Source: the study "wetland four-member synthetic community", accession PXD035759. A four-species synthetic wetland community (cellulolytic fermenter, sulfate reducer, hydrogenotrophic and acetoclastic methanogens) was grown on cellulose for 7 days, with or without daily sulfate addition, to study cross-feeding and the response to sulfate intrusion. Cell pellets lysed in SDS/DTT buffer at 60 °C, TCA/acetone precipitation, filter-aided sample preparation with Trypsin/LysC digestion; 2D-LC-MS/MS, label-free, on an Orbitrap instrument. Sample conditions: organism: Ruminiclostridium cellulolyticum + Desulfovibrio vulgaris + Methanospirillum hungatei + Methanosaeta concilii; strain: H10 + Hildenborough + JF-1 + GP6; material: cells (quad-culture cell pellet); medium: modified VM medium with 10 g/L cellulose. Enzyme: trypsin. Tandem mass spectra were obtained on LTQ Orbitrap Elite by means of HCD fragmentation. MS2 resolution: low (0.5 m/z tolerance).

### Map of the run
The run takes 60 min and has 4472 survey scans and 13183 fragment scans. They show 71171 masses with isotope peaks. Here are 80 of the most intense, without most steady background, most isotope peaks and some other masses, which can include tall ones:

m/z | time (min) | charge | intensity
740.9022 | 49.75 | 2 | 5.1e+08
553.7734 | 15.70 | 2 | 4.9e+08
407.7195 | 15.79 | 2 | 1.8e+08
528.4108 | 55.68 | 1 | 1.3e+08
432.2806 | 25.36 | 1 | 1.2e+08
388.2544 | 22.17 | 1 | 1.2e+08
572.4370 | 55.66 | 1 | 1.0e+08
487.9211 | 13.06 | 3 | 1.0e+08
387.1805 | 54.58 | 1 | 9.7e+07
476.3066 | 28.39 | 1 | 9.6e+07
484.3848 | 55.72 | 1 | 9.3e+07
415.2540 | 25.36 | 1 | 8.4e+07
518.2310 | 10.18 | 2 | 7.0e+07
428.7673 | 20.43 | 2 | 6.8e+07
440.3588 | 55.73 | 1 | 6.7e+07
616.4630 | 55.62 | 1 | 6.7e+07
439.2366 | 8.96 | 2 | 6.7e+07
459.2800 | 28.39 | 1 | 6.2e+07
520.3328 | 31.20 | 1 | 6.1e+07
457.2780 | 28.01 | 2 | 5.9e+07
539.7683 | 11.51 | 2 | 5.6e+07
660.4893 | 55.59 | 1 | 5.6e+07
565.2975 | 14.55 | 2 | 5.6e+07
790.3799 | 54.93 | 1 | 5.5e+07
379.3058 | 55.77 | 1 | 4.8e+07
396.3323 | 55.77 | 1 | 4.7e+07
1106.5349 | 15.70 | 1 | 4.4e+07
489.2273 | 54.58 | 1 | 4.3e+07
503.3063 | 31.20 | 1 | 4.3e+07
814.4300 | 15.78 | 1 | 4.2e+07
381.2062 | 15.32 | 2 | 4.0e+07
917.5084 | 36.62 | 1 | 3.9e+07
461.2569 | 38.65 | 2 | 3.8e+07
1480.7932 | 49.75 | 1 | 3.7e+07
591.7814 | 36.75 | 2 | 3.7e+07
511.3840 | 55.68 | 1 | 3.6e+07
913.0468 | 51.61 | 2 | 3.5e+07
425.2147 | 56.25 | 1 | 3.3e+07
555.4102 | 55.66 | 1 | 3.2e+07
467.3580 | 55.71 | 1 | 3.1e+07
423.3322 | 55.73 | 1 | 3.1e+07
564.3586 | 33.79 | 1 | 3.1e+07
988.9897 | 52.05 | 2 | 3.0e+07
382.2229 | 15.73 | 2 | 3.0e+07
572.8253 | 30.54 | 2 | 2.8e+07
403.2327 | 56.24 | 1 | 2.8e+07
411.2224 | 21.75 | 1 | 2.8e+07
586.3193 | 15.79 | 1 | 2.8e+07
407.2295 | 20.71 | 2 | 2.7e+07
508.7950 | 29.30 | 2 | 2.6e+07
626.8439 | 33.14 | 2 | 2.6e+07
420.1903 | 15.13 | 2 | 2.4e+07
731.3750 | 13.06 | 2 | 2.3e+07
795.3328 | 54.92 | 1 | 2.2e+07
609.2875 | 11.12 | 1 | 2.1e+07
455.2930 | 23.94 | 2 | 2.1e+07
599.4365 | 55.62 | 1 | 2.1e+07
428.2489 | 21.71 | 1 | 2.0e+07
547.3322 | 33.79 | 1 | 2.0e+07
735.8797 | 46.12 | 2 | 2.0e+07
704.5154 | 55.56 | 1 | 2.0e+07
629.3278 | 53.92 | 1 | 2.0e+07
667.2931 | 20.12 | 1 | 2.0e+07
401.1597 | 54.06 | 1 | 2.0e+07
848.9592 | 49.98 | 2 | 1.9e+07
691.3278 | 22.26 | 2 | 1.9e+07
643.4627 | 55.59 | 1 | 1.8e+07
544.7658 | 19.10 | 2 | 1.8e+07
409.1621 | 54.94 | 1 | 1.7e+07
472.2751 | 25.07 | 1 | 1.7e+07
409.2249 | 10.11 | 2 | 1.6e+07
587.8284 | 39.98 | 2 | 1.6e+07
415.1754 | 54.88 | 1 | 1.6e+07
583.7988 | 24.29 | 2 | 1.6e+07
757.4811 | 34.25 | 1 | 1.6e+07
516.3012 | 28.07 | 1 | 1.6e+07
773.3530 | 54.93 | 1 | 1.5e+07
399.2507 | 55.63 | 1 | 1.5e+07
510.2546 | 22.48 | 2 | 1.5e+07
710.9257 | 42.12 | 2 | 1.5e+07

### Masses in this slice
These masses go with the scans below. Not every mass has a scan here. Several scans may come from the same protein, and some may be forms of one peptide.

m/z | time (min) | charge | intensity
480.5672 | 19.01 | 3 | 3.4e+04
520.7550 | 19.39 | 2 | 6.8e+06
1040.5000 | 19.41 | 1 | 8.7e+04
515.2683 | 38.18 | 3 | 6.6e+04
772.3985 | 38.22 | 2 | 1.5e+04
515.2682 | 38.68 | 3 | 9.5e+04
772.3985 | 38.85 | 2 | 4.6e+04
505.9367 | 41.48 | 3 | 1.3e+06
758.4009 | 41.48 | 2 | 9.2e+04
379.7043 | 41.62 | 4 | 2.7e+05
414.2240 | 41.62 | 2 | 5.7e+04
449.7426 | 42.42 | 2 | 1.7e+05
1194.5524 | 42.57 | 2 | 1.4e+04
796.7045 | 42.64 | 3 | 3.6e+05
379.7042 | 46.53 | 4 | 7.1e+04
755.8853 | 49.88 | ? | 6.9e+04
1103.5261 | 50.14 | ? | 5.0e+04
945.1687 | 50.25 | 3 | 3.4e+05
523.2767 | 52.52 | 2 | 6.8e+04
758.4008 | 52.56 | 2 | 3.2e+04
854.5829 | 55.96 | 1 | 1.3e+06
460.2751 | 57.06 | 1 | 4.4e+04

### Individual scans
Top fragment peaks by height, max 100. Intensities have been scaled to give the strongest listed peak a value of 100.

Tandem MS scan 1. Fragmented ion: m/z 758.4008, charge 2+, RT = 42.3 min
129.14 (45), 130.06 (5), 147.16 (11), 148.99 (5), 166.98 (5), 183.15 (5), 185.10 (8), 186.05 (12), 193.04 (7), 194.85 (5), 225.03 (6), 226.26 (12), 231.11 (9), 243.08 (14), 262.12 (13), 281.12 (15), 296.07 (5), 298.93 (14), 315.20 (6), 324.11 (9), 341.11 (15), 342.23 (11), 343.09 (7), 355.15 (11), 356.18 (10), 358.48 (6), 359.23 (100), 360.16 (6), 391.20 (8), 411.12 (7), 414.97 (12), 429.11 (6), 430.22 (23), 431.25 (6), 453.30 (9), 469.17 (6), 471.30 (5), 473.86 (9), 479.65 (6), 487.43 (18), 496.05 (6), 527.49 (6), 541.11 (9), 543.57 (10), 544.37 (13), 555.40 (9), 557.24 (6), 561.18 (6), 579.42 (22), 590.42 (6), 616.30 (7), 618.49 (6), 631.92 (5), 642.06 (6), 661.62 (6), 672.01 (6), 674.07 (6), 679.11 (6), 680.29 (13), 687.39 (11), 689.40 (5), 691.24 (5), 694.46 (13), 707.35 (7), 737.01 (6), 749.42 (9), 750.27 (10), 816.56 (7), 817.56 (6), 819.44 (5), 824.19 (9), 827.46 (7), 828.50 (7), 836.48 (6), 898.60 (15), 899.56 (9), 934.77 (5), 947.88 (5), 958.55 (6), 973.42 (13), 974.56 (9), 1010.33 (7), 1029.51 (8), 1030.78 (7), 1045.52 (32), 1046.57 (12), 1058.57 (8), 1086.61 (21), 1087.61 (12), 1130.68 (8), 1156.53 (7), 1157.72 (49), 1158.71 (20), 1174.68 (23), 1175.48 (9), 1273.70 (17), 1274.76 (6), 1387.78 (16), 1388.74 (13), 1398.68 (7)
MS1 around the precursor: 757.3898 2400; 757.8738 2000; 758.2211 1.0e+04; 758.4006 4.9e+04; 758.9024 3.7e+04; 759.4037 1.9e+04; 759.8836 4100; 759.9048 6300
Assigned peaks: 129.14: y(1)-18, 147.16: y(1), 225.03: b(2)-18, 226.26: b(2)-17, 243.08: b(2), 262.12: y(2), 324.11: b(3)-18, 341.11: y(6)(2+) or y(3)-18, 359.23: y(3), 360.16: y(3)+i, 430.22: y(4), 431.25: y(4)+i, 453.30: b(4)-18, 471.30: b(4), 487.43: b(8)(2+), 543.57: y(5), 590.42: a(5), 618.49: b(5), 680.29: y(6), 689.40: b(6), 694.46: y(12)(2+), 749.42: p-18(2+), 750.27: p-17(2+), 819.44: b(7)-17, 827.46: y(7), 836.48: b(7), 898.60: y(8), 899.56: y(8)+i, 973.42: b(8), 974.56: b(8)+i, 1045.52: y(9), 1046.57: y(9)+i, 1058.57: a(9), 1086.61: b(9), 1087.61: b(9)+i, 1156.53: y(10)-18, 1157.72: b(10), 1158.71: b(10)+i, 1174.68: y(10), 1175.48: y(10)+i, 1273.70: y(11), 1274.76: y(11)+i, 1387.78: y(12), 1388.74: y(12)+i
Rank 1: KNVEFAFHLAPDK
Assignment confidence: almost certain
Protein: Glucanase (Ccel_0732, B8I7V4)

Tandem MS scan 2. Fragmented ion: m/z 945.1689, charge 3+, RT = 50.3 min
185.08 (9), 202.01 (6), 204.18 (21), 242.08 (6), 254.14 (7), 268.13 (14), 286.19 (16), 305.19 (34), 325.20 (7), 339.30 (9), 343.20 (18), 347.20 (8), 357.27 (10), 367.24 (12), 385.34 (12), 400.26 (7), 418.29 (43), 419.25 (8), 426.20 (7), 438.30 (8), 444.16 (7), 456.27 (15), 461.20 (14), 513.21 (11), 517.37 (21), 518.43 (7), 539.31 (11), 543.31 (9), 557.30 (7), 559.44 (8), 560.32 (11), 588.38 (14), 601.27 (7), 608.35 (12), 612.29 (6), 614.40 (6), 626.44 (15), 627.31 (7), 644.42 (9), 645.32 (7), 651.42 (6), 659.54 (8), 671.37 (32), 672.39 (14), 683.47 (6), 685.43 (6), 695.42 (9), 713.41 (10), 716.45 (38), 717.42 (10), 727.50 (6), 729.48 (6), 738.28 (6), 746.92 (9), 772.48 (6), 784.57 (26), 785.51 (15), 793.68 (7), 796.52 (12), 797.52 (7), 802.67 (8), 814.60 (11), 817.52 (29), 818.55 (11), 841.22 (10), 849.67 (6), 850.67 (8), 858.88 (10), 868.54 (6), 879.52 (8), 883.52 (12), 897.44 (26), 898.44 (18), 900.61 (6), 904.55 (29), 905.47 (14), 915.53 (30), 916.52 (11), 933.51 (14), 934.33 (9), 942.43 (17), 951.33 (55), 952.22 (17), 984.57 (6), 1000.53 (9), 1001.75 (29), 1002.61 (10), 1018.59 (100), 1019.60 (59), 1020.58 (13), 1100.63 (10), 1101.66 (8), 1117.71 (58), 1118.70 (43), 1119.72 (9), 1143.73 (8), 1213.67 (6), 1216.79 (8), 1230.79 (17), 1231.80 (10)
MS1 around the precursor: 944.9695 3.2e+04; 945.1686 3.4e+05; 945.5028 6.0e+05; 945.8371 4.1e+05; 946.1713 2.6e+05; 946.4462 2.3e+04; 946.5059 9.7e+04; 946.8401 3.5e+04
Assigned peaks: 185.08: b(2), 204.18: y(2), 286.19: b(3), 305.19: y(3), 367.24: b(4)-18, 385.34: b(4), 400.26: y(4)-18, 418.29: y(4), 419.25: y(4)+i, 438.30: b(5)-18, 456.27: b(5), 517.37: y(5), 518.43: y(5)+i, 539.31: b(6)-18, 557.30: b(6), 559.44: y(12)(2+), 588.38: y(6), 626.44: b(7)-18, 627.31: b(7)-18+i, 644.42: b(7), 659.54: y(7), 713.41: b(8)-18, 716.45: y(8), 717.42: y(8)+i, 729.48: b(14)-18(2+), 802.67: b(15)(2+), 817.52: y(9), 818.55: y(9)+i, 858.88: b(16)(2+), 904.55: y(10), 905.47: y(10)+i, 915.53: b(10)-18, 916.52: b(10)-18+i, 933.51: b(10), 934.33: b(10)+i, 951.33: y(18)(2+), 1001.75: y(19)(2+), 1018.59: y(11), 1019.60: y(11)+i, 1100.63: y(12)-17, 1101.66: y(12)-17+i, 1117.71: y(12), 1118.70: y(12)+i, 1143.73: b(12), 1213.67: y(13)-17, 1230.79: y(13), 1231.80: y(13)+i
Rank 1: IATVATSSTTPINW(diox)QLVNSTGAAVLTGK
Assignment confidence: more likely than not
Protein: Glucanase (Ccel_0732, B8I7V4), if the peptide is right

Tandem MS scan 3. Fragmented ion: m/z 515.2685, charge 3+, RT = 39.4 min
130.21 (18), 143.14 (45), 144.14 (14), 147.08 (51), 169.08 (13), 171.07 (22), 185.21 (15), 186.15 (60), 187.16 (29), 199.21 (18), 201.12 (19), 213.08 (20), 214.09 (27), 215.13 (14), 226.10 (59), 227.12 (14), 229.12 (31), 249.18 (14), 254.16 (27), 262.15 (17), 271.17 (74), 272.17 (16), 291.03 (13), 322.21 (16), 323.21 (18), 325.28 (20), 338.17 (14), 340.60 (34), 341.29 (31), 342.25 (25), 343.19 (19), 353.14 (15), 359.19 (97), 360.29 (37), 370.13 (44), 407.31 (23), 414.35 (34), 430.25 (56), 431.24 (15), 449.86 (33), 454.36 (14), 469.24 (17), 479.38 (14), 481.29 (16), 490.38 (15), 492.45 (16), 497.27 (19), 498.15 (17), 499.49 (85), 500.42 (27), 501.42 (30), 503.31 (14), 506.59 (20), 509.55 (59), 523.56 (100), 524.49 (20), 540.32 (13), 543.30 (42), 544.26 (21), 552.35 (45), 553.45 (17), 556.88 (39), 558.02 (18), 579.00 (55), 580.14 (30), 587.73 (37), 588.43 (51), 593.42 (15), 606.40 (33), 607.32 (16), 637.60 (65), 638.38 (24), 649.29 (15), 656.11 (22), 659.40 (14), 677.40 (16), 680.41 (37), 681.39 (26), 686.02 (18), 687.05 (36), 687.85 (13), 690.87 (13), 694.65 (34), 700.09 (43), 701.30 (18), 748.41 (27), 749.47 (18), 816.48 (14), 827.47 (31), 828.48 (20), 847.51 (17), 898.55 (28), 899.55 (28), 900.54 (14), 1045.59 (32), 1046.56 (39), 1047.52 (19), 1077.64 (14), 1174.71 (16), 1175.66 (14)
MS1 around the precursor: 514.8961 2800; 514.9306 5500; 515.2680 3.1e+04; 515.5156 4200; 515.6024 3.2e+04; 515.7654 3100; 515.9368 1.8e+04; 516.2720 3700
Compared with scan 1, this peptide measures about 28.00 Da heavier. Recurring here: scan 1's y(4), y(5), y(6), y(7), y(8), y(9), y(10) and y(12)(2+). Shifted by that mass, divided by the ion's charge: scan 1's b(2) to 271.17, b(8)(2+) to 501.42.
Assigned peaks: 147.08: y(1), 254.16: b(2)-17, 262.15: y(2), 271.17: b(2), 340.60: y(6)(2+), 359.19: y(3), 370.13: b(3), 414.35: y(7)(2+), 430.25: y(4), 431.24: y(4)+i, 449.86: y(8)(2+), 481.29: b(4)-18, 501.42: b(8)(2+), 509.55: p-18(3+), 523.56: y(9)(2+), 543.30: y(5), 587.73: y(10)(2+), 593.42: b(10)(2+), 637.60: y(11)(2+), 680.41: y(6), 694.65: y(12)(2+), 827.47: y(7), 828.48: y(7)+i, 898.55: y(8), 1045.59: y(9), 1174.71: y(10), 1175.66: y(10)+i
Rank 1: (fo)-KNVEFAFHLAPDK
Assignment confidence: more likely than not
Also possible: K(fo)NVEFAFHLAPDK (less likely)
The doubt is over which residue is modified.
Protein: Glucanase (Ccel_0732, B8I7V4)

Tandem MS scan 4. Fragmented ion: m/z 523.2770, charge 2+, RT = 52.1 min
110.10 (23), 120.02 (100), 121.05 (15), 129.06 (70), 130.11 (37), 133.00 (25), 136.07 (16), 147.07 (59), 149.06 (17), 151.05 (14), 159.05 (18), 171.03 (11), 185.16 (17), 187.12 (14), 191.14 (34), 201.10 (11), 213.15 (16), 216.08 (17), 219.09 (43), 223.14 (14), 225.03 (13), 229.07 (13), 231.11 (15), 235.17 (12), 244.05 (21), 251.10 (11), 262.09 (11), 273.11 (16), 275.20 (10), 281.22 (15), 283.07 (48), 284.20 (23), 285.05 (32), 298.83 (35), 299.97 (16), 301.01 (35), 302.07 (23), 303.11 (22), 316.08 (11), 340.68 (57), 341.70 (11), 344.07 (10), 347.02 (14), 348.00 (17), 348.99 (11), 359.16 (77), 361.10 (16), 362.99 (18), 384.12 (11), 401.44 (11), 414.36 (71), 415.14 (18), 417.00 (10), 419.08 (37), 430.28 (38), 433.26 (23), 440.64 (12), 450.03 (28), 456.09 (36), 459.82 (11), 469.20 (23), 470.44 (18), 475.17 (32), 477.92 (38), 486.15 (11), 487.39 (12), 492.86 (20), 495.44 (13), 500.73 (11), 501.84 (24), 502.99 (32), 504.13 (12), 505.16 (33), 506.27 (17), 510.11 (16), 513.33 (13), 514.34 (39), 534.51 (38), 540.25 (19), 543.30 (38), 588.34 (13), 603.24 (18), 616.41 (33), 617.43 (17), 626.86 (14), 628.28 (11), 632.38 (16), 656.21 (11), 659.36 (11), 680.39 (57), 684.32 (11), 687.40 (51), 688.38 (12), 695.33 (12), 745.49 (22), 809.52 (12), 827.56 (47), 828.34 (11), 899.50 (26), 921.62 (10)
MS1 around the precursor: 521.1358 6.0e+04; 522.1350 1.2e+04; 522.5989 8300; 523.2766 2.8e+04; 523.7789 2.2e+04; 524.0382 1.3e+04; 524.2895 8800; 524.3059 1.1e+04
Compared with scan 1, the neutral mass is about 470.25 Da lighter. Recurring here: that scan's y(1), y(2), y(3), y(4), y(5), y(6) and y(7). Moved by the same mass: scan 1's b(6) to 219.09 (b(2) here), b(9) to 616.41 (b(5) here), b(10) to 687.40 (b(6) here).
Assigned peaks: 110.10: H immonium, 129.06: y(1)-18, 147.07: y(1), 191.14: a(2), 201.10: b(2)-18, 219.09: b(2), 262.09: y(2), 340.68: y(6)(2+), 359.16: y(3), 414.36: y(7)(2+), 430.28: y(4), 514.34: p-18(2+), 543.30: y(5), 616.41: b(5), 617.43: b(5)+i, 680.39: y(6), 687.40: b(6), 688.38: b(6)+i, 827.56: y(7), 899.50: b(8)
Rank 1: FAFHLAPDK
Assignment confidence: almost certain
Protein: Glucanase (Ccel_0732, B8I7V4)

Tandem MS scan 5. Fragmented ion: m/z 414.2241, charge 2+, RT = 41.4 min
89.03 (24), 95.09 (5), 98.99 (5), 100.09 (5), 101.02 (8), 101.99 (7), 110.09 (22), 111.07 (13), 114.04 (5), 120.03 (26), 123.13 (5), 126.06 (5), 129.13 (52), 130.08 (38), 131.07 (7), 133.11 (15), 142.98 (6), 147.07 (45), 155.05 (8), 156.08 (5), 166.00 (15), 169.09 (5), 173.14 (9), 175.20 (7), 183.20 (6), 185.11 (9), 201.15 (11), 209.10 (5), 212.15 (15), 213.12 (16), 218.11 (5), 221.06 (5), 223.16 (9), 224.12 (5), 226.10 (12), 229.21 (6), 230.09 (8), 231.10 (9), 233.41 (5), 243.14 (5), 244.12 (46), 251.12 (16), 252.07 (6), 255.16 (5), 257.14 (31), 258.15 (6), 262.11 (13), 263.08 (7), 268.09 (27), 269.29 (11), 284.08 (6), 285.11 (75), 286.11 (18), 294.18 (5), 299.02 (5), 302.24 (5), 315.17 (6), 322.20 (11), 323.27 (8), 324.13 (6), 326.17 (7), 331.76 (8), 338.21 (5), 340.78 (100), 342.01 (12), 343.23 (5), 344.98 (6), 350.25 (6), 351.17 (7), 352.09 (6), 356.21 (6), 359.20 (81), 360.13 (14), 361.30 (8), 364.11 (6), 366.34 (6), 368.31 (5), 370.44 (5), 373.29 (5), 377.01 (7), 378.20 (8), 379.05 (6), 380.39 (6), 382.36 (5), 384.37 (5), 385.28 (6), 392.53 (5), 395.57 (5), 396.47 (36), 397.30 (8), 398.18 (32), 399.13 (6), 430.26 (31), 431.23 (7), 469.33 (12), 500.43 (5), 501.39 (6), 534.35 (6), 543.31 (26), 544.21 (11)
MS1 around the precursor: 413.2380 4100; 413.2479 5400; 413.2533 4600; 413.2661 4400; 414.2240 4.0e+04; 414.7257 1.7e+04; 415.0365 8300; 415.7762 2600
Relative to scan 4, the neutral mass is about 218.11 Da lighter. The peaks in common include scan 4's y(1), y(2), y(3), y(4), y(5) and y(6)(2+). Shifted by that mass: scan 4's b(5) to 398.18 (b(3) here), b(6) to 469.33 (b(4) here).
Assigned peaks: 110.09: H immonium, 129.13: y(1)-18, 147.07: y(1), 257.14: a(2), 262.11: y(2), 285.11: b(2), 340.78: y(6)(2+), 359.20: y(3), 360.13: y(3)+i, 398.18: b(3), 399.13: b(3)+i, 430.26: y(4), 431.23: y(4)+i, 469.33: b(4), 543.31: y(5), 544.21: y(5)+i
Rank 1: FHLAPDK
Assignment confidence: highly likely
Protein: Glucanase (Ccel_0732, B8I7V4)

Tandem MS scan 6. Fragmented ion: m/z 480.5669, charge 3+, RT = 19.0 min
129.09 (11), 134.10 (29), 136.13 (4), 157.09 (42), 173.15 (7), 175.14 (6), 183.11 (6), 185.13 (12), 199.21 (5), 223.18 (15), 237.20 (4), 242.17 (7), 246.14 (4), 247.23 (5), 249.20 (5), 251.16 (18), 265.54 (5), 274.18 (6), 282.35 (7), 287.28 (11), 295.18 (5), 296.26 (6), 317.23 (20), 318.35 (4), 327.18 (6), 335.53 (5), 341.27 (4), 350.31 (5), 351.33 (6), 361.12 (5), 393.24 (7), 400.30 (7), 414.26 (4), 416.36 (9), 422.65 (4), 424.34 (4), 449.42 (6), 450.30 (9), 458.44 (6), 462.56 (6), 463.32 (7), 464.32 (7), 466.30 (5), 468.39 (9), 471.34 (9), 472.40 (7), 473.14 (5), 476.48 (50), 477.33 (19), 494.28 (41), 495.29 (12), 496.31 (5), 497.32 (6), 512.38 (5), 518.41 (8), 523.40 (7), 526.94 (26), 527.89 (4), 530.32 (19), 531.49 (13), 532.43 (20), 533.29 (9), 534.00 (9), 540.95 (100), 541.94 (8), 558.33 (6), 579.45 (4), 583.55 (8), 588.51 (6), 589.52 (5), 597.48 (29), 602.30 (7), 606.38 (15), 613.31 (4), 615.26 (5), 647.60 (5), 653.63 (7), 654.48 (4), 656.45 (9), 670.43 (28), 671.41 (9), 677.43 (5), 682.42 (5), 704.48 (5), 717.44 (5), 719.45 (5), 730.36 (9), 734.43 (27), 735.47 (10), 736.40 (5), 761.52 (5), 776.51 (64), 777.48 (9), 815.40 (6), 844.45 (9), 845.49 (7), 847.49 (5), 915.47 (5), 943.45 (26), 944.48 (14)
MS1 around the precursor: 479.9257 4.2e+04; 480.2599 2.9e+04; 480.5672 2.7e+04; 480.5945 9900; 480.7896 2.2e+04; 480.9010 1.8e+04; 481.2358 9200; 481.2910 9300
Assigned peaks: 129.09: b(2), 134.10: y(1), 247.23: y(2), 400.30: b(4), 471.34: b(5), 476.48: y(9)-18(2+), 497.32: y(4), 530.32: a(6), 540.95: b(11)(2+), 558.33: b(6), 597.48: b(12)(2+), 615.26: b(7), 656.45: y(12)(2+), 730.36: b(8), 844.45: b(9), 943.45: b(10), 944.48: b(10)+i
Rank 1: GADRASGDNVHIID
Assignment confidence: almost certain
Protein: Glucanase (Ccel_0732, B8I7V4)

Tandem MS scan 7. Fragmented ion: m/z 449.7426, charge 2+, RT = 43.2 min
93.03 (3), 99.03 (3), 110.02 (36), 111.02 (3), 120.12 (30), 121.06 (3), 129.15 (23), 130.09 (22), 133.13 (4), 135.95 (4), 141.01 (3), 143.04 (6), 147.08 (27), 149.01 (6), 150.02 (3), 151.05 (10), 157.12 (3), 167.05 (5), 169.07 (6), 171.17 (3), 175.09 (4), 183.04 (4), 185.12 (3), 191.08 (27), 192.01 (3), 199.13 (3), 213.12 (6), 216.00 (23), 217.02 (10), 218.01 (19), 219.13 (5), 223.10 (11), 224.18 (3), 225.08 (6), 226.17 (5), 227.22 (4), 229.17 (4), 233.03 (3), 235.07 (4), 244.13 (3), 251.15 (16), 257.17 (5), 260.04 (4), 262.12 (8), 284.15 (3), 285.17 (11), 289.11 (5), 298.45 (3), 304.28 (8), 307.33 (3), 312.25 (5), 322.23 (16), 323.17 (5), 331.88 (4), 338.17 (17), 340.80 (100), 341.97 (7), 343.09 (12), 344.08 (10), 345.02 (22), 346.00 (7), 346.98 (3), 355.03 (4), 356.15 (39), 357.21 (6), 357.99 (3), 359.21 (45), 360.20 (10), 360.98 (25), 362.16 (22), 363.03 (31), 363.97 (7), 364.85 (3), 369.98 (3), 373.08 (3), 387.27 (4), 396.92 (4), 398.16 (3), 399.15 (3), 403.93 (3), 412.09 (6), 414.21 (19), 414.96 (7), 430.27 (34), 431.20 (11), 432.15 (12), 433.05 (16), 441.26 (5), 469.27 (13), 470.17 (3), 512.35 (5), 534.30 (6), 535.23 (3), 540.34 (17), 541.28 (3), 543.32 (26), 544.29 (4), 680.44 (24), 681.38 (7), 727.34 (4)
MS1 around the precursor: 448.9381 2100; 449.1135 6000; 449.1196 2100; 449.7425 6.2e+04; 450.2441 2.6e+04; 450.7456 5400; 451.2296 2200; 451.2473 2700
Relative to scan 5, the neutral mass is about 71.04 Da heavier. Recurring here: that scan's y(1), y(2), y(3), y(4), y(5) and y(6)(2+). Shifted by that mass: that scan's b(2) to 356.15 (b(3) here), b(3) to 469.27 (b(4) here), b(4) to 540.34 (b(5) here).
Assigned peaks: 110.02: H immonium, 120.12: F immonium, 129.15: y(1)-18, 147.08: y(1), 191.08: a(2), 244.13: y(2)-18, 262.12: y(2), 338.17: b(3)-18, 340.80: y(6)(2+), 356.15: b(3), 357.21: b(3)+i, 359.21: y(3), 360.20: y(3)+i, 414.21: y(7)(2+), 430.27: y(4), 431.20: y(4)+i, 469.27: b(4), 470.17: b(4)+i, 540.34: b(5), 541.28: b(5)+i, 543.32: y(5), 544.29: y(5)+i, 680.44: y(6), 681.38: y(6)+i
Rank 1: AFHLAPDK
Assignment confidence: almost certain
Protein: Glucanase (Ccel_0732, B8I7V4)

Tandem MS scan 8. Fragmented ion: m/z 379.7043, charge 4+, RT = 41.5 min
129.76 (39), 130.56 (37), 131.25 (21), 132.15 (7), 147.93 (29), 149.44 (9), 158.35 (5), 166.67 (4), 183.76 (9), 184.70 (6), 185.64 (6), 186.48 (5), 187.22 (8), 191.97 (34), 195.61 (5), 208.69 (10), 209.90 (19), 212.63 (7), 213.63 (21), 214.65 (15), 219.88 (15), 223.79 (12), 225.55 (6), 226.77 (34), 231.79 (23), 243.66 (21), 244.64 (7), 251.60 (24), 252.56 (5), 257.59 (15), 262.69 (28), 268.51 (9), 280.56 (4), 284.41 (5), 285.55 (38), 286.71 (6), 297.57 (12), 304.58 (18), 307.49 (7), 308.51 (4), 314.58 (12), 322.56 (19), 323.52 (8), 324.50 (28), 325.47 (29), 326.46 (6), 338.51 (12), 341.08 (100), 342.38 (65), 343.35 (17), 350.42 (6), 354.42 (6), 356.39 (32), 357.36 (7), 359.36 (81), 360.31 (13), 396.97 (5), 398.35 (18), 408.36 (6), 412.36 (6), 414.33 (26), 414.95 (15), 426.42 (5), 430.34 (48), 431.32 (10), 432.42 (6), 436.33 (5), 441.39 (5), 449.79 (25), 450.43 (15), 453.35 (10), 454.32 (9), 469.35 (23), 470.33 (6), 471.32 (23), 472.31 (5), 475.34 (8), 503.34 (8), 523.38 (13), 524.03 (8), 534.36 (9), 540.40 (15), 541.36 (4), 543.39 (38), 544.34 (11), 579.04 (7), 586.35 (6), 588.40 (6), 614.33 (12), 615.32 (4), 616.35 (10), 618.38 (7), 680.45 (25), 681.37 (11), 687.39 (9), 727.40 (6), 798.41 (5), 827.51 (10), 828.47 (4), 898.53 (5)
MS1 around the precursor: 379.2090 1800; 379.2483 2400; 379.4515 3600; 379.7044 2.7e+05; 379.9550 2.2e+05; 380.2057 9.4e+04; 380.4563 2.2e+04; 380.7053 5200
Same neutral mass as scan 1, at another charge. The peaks in common include that scan's b(4), b(5), y(3), y(4), y(5), y(6), y(7) and y(8).
Assigned peaks: 341.08: y(6)(2+), 342.38: b(3), 359.36: y(3), 360.31: y(3)+i, 414.33: y(7)(2+), 430.34: y(4), 431.32: y(4)+i, 449.79: y(8)(2+), 453.35: b(4)-18, 471.32: b(4), 472.31: b(4)+i, 523.38: y(9)(2+), 543.39: y(5), 544.34: y(5)+i, 618.38: b(5), 680.45: y(6), 681.37: y(6)+i, 827.51: y(7), 828.47: y(7)+i, 898.53: y(8)
Rank 1: KNVEFAFHLAPDK
Assignment confidence: almost certain
Protein: Glucanase (Ccel_0732, B8I7V4)

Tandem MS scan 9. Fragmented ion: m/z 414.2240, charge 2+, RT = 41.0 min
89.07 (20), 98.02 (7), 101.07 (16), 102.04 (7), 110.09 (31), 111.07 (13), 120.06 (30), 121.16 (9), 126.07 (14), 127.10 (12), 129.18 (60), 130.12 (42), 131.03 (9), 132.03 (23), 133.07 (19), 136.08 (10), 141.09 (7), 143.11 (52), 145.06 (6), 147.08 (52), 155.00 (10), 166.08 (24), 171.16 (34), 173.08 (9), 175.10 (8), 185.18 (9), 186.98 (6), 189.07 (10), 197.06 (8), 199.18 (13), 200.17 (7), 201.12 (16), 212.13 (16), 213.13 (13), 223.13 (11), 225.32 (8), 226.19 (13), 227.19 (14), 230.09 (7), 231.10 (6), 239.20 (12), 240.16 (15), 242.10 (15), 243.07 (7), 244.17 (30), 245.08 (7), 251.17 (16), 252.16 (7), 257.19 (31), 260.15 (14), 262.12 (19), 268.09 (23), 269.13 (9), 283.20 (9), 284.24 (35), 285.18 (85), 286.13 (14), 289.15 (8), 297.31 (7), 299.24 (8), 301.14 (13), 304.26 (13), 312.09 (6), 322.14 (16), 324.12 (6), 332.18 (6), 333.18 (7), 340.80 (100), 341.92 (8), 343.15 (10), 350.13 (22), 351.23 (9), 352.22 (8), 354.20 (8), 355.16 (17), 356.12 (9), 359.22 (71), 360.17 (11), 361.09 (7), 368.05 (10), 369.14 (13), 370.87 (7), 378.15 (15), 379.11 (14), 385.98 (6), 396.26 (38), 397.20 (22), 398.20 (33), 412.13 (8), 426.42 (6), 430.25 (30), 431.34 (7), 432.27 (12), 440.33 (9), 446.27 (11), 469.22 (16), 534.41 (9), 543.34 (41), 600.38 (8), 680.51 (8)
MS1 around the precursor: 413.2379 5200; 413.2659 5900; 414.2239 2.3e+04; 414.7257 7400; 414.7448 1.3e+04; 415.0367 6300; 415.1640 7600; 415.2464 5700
The same precursor as scan 5 and at about the same time. The peaks in common include that scan's b(3), b(4), y(1), y(2), y(3), y(4), y(5) and y(6)(2+).
Assigned peaks: 110.09: H immonium, 129.18: y(1)-18, 147.08: y(1), 257.19: a(2), 262.12: y(2), 285.18: b(2), 340.80: y(6)(2+), 359.22: y(3), 360.17: y(3)+i, 398.20: b(3), 430.25: y(4), 431.34: y(4)+i, 469.22: b(4), 543.34: y(5), 680.51: y(6)
Rank 1: FHLAPDK
Assignment confidence: almost certain
Protein: Glucanase (Ccel_0732, B8I7V4)

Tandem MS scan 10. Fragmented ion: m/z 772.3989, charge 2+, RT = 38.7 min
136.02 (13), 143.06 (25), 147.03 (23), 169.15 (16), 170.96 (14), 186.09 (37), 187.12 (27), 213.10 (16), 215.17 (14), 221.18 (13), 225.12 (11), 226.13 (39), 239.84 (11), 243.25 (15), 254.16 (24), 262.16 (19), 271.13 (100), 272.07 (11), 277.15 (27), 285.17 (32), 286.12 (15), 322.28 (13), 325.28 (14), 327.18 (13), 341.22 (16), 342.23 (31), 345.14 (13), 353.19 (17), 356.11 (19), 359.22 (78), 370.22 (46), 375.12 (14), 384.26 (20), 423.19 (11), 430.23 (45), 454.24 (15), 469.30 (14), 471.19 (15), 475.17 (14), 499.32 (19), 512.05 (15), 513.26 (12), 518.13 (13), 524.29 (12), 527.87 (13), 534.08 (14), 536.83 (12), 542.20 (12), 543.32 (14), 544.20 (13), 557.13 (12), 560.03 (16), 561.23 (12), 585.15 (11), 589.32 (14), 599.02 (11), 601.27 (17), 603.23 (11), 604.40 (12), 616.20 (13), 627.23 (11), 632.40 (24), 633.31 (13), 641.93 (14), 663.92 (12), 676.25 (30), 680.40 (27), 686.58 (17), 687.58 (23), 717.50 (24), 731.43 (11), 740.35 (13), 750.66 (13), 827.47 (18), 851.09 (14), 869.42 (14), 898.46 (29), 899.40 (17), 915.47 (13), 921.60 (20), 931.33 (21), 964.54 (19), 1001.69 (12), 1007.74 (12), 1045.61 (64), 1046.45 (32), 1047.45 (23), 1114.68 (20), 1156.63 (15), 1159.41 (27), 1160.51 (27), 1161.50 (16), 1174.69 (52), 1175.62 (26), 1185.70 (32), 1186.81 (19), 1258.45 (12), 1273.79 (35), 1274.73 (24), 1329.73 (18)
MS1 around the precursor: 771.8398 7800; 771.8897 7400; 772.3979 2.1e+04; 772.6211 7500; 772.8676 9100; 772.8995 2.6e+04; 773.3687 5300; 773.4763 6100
Compared with scan 8, this peptide measures about 28.00 Da heavier. Recurring here: scan 8's y(3), y(4), y(5), y(6), y(7) and y(8). Moved by the same mass: scan 8's b(3) to 370.22, b(4) to 499.32.
Assigned peaks: 147.03: y(1), 243.25: a(2), 254.16: b(2)-17, 262.16: y(2), 271.13: b(2), 342.23: a(3), 353.19: b(3)-17, 359.22: y(3), 370.22: b(3), 430.23: y(4), 471.19: a(4), 499.32: b(4), 543.32: y(5), 680.40: y(6), 827.47: y(7), 898.46: y(8), 899.40: y(8)+i, 1045.61: y(9), 1046.45: y(9)+i, 1114.68: b(9), 1156.63: y(10)-18, 1174.69: y(10), 1175.62: y(10)+i, 1185.70: b(10), 1186.81: b(10)+i, 1273.79: y(11), 1274.73: y(11)+i
Rank 1: (fo)-KNVEFAFHLAPDK
Assignment confidence: more likely than not
Also possible: K(fo)NVEFAFHLAPDK (less likely)
The doubt is over which residue is modified.
Protein: Glucanase (Ccel_0732, B8I7V4), if the peptide is right

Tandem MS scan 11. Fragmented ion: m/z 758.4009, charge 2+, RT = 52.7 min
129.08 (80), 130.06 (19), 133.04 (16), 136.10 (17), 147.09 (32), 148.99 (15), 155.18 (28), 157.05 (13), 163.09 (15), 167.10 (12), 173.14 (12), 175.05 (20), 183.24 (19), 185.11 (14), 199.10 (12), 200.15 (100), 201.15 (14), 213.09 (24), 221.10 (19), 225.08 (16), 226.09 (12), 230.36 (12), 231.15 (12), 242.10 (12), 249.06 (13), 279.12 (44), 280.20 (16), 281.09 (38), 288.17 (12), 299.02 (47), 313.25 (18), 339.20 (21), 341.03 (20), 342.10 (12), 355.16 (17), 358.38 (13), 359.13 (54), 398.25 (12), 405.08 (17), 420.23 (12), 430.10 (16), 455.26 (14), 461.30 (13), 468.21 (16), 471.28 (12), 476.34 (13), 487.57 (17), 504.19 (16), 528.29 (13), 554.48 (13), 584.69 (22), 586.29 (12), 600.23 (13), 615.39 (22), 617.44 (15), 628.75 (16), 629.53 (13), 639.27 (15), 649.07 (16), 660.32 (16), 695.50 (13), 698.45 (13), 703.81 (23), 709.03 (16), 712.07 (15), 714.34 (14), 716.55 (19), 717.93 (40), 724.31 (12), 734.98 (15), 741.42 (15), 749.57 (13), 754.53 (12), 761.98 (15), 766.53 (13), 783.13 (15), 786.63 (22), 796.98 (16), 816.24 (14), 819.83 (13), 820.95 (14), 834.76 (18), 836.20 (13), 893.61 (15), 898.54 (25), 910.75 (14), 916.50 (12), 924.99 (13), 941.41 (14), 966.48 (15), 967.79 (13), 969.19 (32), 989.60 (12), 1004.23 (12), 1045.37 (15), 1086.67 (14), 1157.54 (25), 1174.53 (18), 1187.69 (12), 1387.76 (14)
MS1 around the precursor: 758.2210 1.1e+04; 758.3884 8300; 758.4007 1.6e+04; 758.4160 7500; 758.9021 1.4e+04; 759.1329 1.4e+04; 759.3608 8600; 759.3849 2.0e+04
The same precursor as scan 1, but 10 min later. Recurring here: that scan's b(10), y(1), y(3), y(4), y(8), y(9), y(10) and y(12).
Assigned peaks: 129.08: y(1)-18, 147.09: y(1), 225.08: b(2)-18, 359.13: y(3), 430.10: y(4), 471.28: b(4), 600.23: b(5)-18, 749.57: p-18(2+), 898.54: y(8), 1045.37: y(9), 1157.54: b(10), 1174.53: y(10), 1387.76: y(12)
Rank 1: KNVEFAFHLAPDK
Assignment confidence: almost certain
Protein: Glucanase (Ccel_0732, B8I7V4)

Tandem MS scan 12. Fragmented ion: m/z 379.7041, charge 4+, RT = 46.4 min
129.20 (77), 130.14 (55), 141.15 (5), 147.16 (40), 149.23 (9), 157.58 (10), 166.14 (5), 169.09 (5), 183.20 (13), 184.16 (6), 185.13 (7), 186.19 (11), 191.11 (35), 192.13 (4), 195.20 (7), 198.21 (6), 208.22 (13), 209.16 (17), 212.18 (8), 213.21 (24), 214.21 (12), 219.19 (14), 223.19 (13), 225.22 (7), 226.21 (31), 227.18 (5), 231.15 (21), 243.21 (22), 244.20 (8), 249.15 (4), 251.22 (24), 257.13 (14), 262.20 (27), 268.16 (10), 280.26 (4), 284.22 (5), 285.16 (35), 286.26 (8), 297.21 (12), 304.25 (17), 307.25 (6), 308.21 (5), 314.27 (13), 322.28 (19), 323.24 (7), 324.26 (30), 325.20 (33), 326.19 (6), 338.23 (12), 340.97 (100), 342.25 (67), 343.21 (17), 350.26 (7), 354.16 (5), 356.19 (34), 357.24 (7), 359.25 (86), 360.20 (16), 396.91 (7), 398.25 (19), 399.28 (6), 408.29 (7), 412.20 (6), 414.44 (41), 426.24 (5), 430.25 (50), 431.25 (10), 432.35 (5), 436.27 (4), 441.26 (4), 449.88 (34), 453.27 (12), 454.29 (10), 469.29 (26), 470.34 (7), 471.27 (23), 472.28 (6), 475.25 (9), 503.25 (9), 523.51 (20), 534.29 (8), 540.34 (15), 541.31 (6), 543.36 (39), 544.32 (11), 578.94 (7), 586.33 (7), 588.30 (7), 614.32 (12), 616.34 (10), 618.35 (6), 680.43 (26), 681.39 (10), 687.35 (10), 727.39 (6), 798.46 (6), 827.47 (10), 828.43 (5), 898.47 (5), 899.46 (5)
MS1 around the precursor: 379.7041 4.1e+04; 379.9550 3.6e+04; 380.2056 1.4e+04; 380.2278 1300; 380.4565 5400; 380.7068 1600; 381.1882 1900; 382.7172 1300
The same neutral mass as scan 11, in a different charge state, but 6 min earlier. Recurring here: scan 11's b(4), y(1), y(3), y(4) and y(8).
Assigned peaks: 129.20: y(1)-18, 147.16: y(1), 225.22: b(2)-18, 226.21: b(2)-17, 243.21: b(2), 262.20: y(2), 314.27: a(3), 324.26: b(3)-18, 325.20: b(3)-17 or b(8)(3+), 340.97: y(6)(2+), 342.25: b(3), 359.25: y(3), 360.20: y(3)+i, 414.44: y(7)(2+), 430.25: y(4), 431.25: y(4)+i, 449.88: y(8)(2+), 453.27: b(4)-18, 471.27: b(4), 472.28: b(4)+i, 523.51: y(9)(2+), 543.36: y(5), 544.32: y(5)+i, 618.35: b(5), 680.43: y(6), 681.39: y(6)+i, 827.47: y(7), 828.43: y(7)+i, 898.47: y(8)
Rank 1: KNVEFAFHLAPDK
Assignment confidence: almost certain
Protein: Glucanase (Ccel_0732, B8I7V4)

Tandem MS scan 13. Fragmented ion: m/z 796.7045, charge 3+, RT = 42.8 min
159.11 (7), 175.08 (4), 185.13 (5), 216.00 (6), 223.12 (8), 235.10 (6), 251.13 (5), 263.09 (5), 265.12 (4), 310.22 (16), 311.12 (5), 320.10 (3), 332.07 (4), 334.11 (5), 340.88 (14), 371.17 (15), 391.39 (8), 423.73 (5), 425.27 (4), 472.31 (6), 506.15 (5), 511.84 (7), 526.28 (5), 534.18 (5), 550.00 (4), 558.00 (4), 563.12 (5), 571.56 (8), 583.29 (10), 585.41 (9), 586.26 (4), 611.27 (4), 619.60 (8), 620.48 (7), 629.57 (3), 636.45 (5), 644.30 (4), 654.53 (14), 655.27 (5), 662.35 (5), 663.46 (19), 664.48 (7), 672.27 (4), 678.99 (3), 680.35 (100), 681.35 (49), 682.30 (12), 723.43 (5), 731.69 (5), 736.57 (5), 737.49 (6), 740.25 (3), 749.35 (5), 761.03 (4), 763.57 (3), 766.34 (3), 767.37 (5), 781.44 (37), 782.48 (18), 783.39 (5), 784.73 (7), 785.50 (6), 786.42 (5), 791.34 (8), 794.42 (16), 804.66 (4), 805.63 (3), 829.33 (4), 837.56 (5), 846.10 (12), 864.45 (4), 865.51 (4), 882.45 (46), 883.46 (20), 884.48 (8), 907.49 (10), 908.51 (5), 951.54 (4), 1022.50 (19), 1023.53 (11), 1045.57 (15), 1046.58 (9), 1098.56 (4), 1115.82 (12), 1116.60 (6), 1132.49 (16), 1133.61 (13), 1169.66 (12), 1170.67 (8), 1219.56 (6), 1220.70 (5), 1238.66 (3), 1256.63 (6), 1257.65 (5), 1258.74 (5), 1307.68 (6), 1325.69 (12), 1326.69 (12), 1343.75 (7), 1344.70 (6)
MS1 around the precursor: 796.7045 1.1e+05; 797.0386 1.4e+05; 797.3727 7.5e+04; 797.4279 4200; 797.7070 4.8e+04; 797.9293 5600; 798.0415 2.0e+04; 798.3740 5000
Assigned peaks: 159.11: b(2), 310.22: y(2), 340.88: y(6)(2+), 425.27: y(3), 583.29: y(5), 585.41: b(11)(2+), 662.35: y(6)-18, 680.35: y(6), 781.44: y(7), 782.48: y(7)+i, 794.42: b(8), 846.10: b(16)-18(2+) or y(15)-17(2+), 864.45: y(8)-18, 882.45: y(8), 883.46: y(8)+i, 907.49: b(9), 908.51: b(9)+i, 1022.50: b(10), 1023.53: b(10)+i, 1045.57: y(9), 1046.58: y(9)+i, 1115.82: y(20)(2+), 1132.49: y(10), 1133.61: y(10)+i, 1169.66: b(11), 1170.67: b(11)+i, 1219.56: y(11), 1220.70: y(11)+i, 1238.66: b(12)-18, 1256.63: b(12), 1257.65: b(12)+i, 1325.69: b(13)-18, 1326.69: b(13)-18+i, 1343.75: b(13), 1344.70: b(13)+i
Rank 1: ASGDNVHIIDFSSYTTPGTDYK
Assignment confidence: almost certain
Protein: Glucanase (Ccel_0732, B8I7V4)

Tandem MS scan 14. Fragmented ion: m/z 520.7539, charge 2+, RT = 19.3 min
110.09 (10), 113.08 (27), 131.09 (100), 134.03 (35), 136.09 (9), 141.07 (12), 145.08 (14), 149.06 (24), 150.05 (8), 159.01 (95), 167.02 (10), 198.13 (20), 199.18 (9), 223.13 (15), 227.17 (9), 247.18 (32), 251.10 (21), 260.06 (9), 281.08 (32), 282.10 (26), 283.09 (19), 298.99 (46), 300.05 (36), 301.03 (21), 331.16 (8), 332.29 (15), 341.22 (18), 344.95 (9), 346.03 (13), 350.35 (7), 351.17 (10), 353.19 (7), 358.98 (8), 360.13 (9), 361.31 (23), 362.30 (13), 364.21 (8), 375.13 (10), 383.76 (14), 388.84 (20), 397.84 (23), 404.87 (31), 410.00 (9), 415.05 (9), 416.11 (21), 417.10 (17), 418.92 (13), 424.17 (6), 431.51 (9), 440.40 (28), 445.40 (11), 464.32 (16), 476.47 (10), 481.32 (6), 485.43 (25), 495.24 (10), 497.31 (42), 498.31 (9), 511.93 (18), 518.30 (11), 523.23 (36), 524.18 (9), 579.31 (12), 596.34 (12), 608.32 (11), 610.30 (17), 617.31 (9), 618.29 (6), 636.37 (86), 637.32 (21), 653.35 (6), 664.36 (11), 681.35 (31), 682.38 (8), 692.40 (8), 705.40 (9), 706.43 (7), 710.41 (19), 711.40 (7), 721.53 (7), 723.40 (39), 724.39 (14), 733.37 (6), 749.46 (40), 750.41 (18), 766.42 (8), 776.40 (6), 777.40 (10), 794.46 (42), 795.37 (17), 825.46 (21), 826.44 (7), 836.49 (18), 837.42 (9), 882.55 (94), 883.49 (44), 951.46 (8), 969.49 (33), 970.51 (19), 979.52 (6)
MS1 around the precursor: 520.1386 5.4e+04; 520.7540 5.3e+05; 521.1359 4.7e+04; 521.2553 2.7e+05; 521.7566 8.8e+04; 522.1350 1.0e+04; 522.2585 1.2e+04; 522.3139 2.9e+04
Compared with scan 6, this peptide measures about 399.19 Da lighter. Recurring here: that scan's y(1), y(2) and y(4). Shifted by that mass: that scan's b(6) to 159.01 (b(2) here), b(8) to 331.16 (b(4) here).
Assigned peaks: 110.09: H immonium, 131.09: a(2), 134.03: y(1), 141.07: b(2)-18, 159.01: b(2), 198.13: b(3)-18, 247.18: y(2), 298.99: y(5)(2+), 331.16: b(4), 360.13: y(3), 485.43: y(9)(2+), 497.31: y(4), 498.31: y(4)+i, 511.93: p-18(2+), 596.34: y(5), 653.35: a(7), 681.35: b(7), 682.38: b(7)+i, 692.40: y(6)-18, 710.41: y(6), 711.40: y(6)+i, 766.42: a(8), 776.40: b(8)-18, 777.40: b(8)-17, 794.46: b(8), 795.37: b(8)+i, 825.46: y(7), 826.44: y(7)+i, 882.55: y(8), 883.49: y(8)+i, 951.46: y(9)-18, 969.49: y(9), 970.51: y(9)+i
Rank 1: ASGDNVHIID
Assignment confidence: almost certain
Protein: Glucanase (Ccel_0732, B8I7V4)

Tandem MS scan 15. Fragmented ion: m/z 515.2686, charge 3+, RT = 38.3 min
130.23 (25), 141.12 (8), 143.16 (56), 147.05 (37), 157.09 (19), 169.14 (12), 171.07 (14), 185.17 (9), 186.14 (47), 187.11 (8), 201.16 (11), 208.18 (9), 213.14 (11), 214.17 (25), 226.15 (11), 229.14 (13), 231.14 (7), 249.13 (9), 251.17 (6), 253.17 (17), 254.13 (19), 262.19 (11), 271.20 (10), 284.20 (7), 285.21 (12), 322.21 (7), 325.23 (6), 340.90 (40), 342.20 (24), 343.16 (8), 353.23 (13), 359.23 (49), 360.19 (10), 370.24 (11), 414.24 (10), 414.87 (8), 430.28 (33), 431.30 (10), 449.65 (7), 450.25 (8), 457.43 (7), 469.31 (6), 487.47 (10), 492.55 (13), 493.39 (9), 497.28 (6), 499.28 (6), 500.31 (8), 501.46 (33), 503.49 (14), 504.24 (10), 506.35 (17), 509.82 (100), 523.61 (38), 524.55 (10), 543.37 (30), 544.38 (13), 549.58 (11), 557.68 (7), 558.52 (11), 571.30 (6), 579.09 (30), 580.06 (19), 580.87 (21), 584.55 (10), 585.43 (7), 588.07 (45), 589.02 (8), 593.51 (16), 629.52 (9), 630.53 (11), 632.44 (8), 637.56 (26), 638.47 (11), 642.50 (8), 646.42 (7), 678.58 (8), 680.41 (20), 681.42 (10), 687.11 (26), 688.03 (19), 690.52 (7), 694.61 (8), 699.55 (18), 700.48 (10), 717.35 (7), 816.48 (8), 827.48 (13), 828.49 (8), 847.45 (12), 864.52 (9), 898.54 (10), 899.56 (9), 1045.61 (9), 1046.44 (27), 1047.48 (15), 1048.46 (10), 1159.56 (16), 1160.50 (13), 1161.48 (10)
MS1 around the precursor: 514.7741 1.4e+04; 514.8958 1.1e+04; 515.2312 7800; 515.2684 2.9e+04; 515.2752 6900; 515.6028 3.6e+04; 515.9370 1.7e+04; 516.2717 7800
Relative to scan 8, the neutral mass is about 28.00 Da heavier. Shared peaks include that scan's y(5), y(6), y(6)(2+), y(7), y(7)(2+), y(8), y(8)(2+) and y(9)(2+). Shifted by that mass: scan 8's b(3) to 370.24, b(4) to 499.28, b(5) to 646.42.
Assigned peaks: 147.05: y(1), 157.09: b(1), 253.17: b(2)-18, 254.13: b(2)-17, 262.19: y(2), 271.20: b(2), 340.90: y(6)(2+), 342.20: a(3) or y(3)-17, 353.23: b(3)-17, 359.23: y(3), 360.19: y(3)+i, 370.24: b(3), 414.24: y(7)(2+), 430.28: y(4), 431.30: y(4)+i, 449.65: y(8)(2+), 499.28: b(4), 501.46: b(8)(2+), 523.61: y(9)(2+), 543.37: y(5), 544.38: y(5)+i, 557.68: b(9)(2+), 588.07: y(10)(2+), 593.51: b(10)(2+), 637.56: y(11)(2+), 646.42: b(5), 680.41: y(6), 681.42: y(6)+i, 690.52: b(12)-18(2+), 694.61: y(12)(2+), 699.55: b(12)(2+), 717.35: b(6), 827.48: y(7), 828.49: y(7)+i, 864.52: b(7), 898.54: y(8), 1045.61: y(9)
Rank 1: (fo)-KNVEFAFHLAPDK
Assignment confidence: highly likely
Protein: Glucanase (Ccel_0732, B8I7V4)

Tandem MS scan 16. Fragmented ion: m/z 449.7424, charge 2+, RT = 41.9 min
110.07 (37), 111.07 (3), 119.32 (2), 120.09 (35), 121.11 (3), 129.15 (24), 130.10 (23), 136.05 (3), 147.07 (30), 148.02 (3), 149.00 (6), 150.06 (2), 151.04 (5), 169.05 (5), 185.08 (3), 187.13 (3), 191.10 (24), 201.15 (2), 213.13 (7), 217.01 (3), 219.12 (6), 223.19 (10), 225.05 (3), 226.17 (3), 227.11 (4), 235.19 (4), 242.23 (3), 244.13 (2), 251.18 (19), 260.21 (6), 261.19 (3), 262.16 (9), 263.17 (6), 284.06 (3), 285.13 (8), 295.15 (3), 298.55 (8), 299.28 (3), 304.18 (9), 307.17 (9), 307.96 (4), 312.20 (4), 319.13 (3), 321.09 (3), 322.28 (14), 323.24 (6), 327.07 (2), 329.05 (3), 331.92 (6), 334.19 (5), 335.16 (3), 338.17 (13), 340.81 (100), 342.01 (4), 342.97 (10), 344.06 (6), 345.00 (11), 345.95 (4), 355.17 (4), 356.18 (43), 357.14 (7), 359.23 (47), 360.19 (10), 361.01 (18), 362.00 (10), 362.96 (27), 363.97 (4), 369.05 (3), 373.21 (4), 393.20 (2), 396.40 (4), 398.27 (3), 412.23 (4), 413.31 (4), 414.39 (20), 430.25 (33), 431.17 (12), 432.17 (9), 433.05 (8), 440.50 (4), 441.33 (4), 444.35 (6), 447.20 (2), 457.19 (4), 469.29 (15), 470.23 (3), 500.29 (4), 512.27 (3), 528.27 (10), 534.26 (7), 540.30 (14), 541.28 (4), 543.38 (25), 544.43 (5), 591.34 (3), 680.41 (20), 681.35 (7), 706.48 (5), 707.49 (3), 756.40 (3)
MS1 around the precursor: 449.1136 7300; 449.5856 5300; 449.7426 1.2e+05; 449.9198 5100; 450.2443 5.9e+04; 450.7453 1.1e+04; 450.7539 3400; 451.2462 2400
The same precursor as scan 7. The peaks in common include that scan's y(1), y(2), y(3), y(4), y(5), y(6), y(6)(2+) and y(7)(2+).
Assigned peaks: 110.07: H immonium, 120.09: F immonium, 129.15: y(1)-18, 147.07: y(1), 191.10: a(2), 201.15: b(2)-18, 219.12: b(2), 244.13: y(2)-18, 262.16: y(2), 338.17: b(3)-18, 340.81: y(6)(2+), 356.18: b(3), 357.14: b(3)+i, 359.23: y(3), 360.19: y(3)+i, 412.23: y(4)-18, 414.39: y(7)(2+), 430.25: y(4), 431.17: y(4)+i, 469.29: b(4), 470.23: b(4)+i, 540.30: b(5), 541.28: b(5)+i, 543.38: y(5), 544.43: y(5)+i, 680.41: y(6), 681.35: y(6)+i
Rank 1: AFHLAPDK
Assignment confidence: almost certain
Protein: Glucanase (Ccel_0732, B8I7V4)

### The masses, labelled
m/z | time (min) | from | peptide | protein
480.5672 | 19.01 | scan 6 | GADRASGDNVHIID | Glucanase (B8I7V4)
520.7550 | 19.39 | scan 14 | ASGDNVHIID | Glucanase (B8I7V4)
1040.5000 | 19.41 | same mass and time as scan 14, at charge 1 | ASGDNVHIID | Glucanase (B8I7V4)
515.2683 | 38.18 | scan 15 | (fo)-KNVEFAFHLAPDK | Glucanase (B8I7V4)
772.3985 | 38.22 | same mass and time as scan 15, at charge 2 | (fo)-KNVEFAFHLAPDK | Glucanase (B8I7V4)
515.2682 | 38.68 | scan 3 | (fo)-KNVEFAFHLAPDK (site uncertain) | Glucanase (B8I7V4)
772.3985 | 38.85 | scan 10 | (fo)-KNVEFAFHLAPDK (uncertain) | Glucanase (B8I7V4), if the peptide is right
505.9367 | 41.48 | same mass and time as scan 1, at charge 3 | KNVEFAFHLAPDK | Glucanase (B8I7V4)
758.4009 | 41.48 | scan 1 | KNVEFAFHLAPDK | Glucanase (B8I7V4)
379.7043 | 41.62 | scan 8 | KNVEFAFHLAPDK | Glucanase (B8I7V4)
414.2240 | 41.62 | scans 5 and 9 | FHLAPDK | Glucanase (B8I7V4)
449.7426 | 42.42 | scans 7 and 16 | AFHLAPDK | Glucanase (B8I7V4)
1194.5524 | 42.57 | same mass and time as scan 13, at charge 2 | ASGDNVHIIDFSSYTTPGTDYK | Glucanase (B8I7V4)
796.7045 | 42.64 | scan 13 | ASGDNVHIIDFSSYTTPGTDYK | Glucanase (B8I7V4)
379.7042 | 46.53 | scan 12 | KNVEFAFHLAPDK | Glucanase (B8I7V4)
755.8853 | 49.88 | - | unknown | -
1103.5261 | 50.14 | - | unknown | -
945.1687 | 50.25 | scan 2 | IATVATSSTTPINW(diox)QLVNSTGAAVLTGK (uncertain) | Glucanase (B8I7V4), if the peptide is right
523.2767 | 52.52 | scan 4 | FAFHLAPDK | Glucanase (B8I7V4)
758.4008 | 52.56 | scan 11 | KNVEFAFHLAPDK | Glucanase (B8I7V4)
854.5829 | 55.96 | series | likely a PEG-type polymer or detergent, in a series 44.026 Da apart in neutral mass | -
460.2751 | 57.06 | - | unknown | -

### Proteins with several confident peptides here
- Scans 1, 3, 4, 5, 6, 7, 8, 9, 11, 12, 13, 14, 15 and 16: 7 peptides of Glucanase (Ccel_0732, B8I7V4). These scans cover residues 162-174 and 262-287 of its 885 residues. Scans 2 and 10 may belong here too.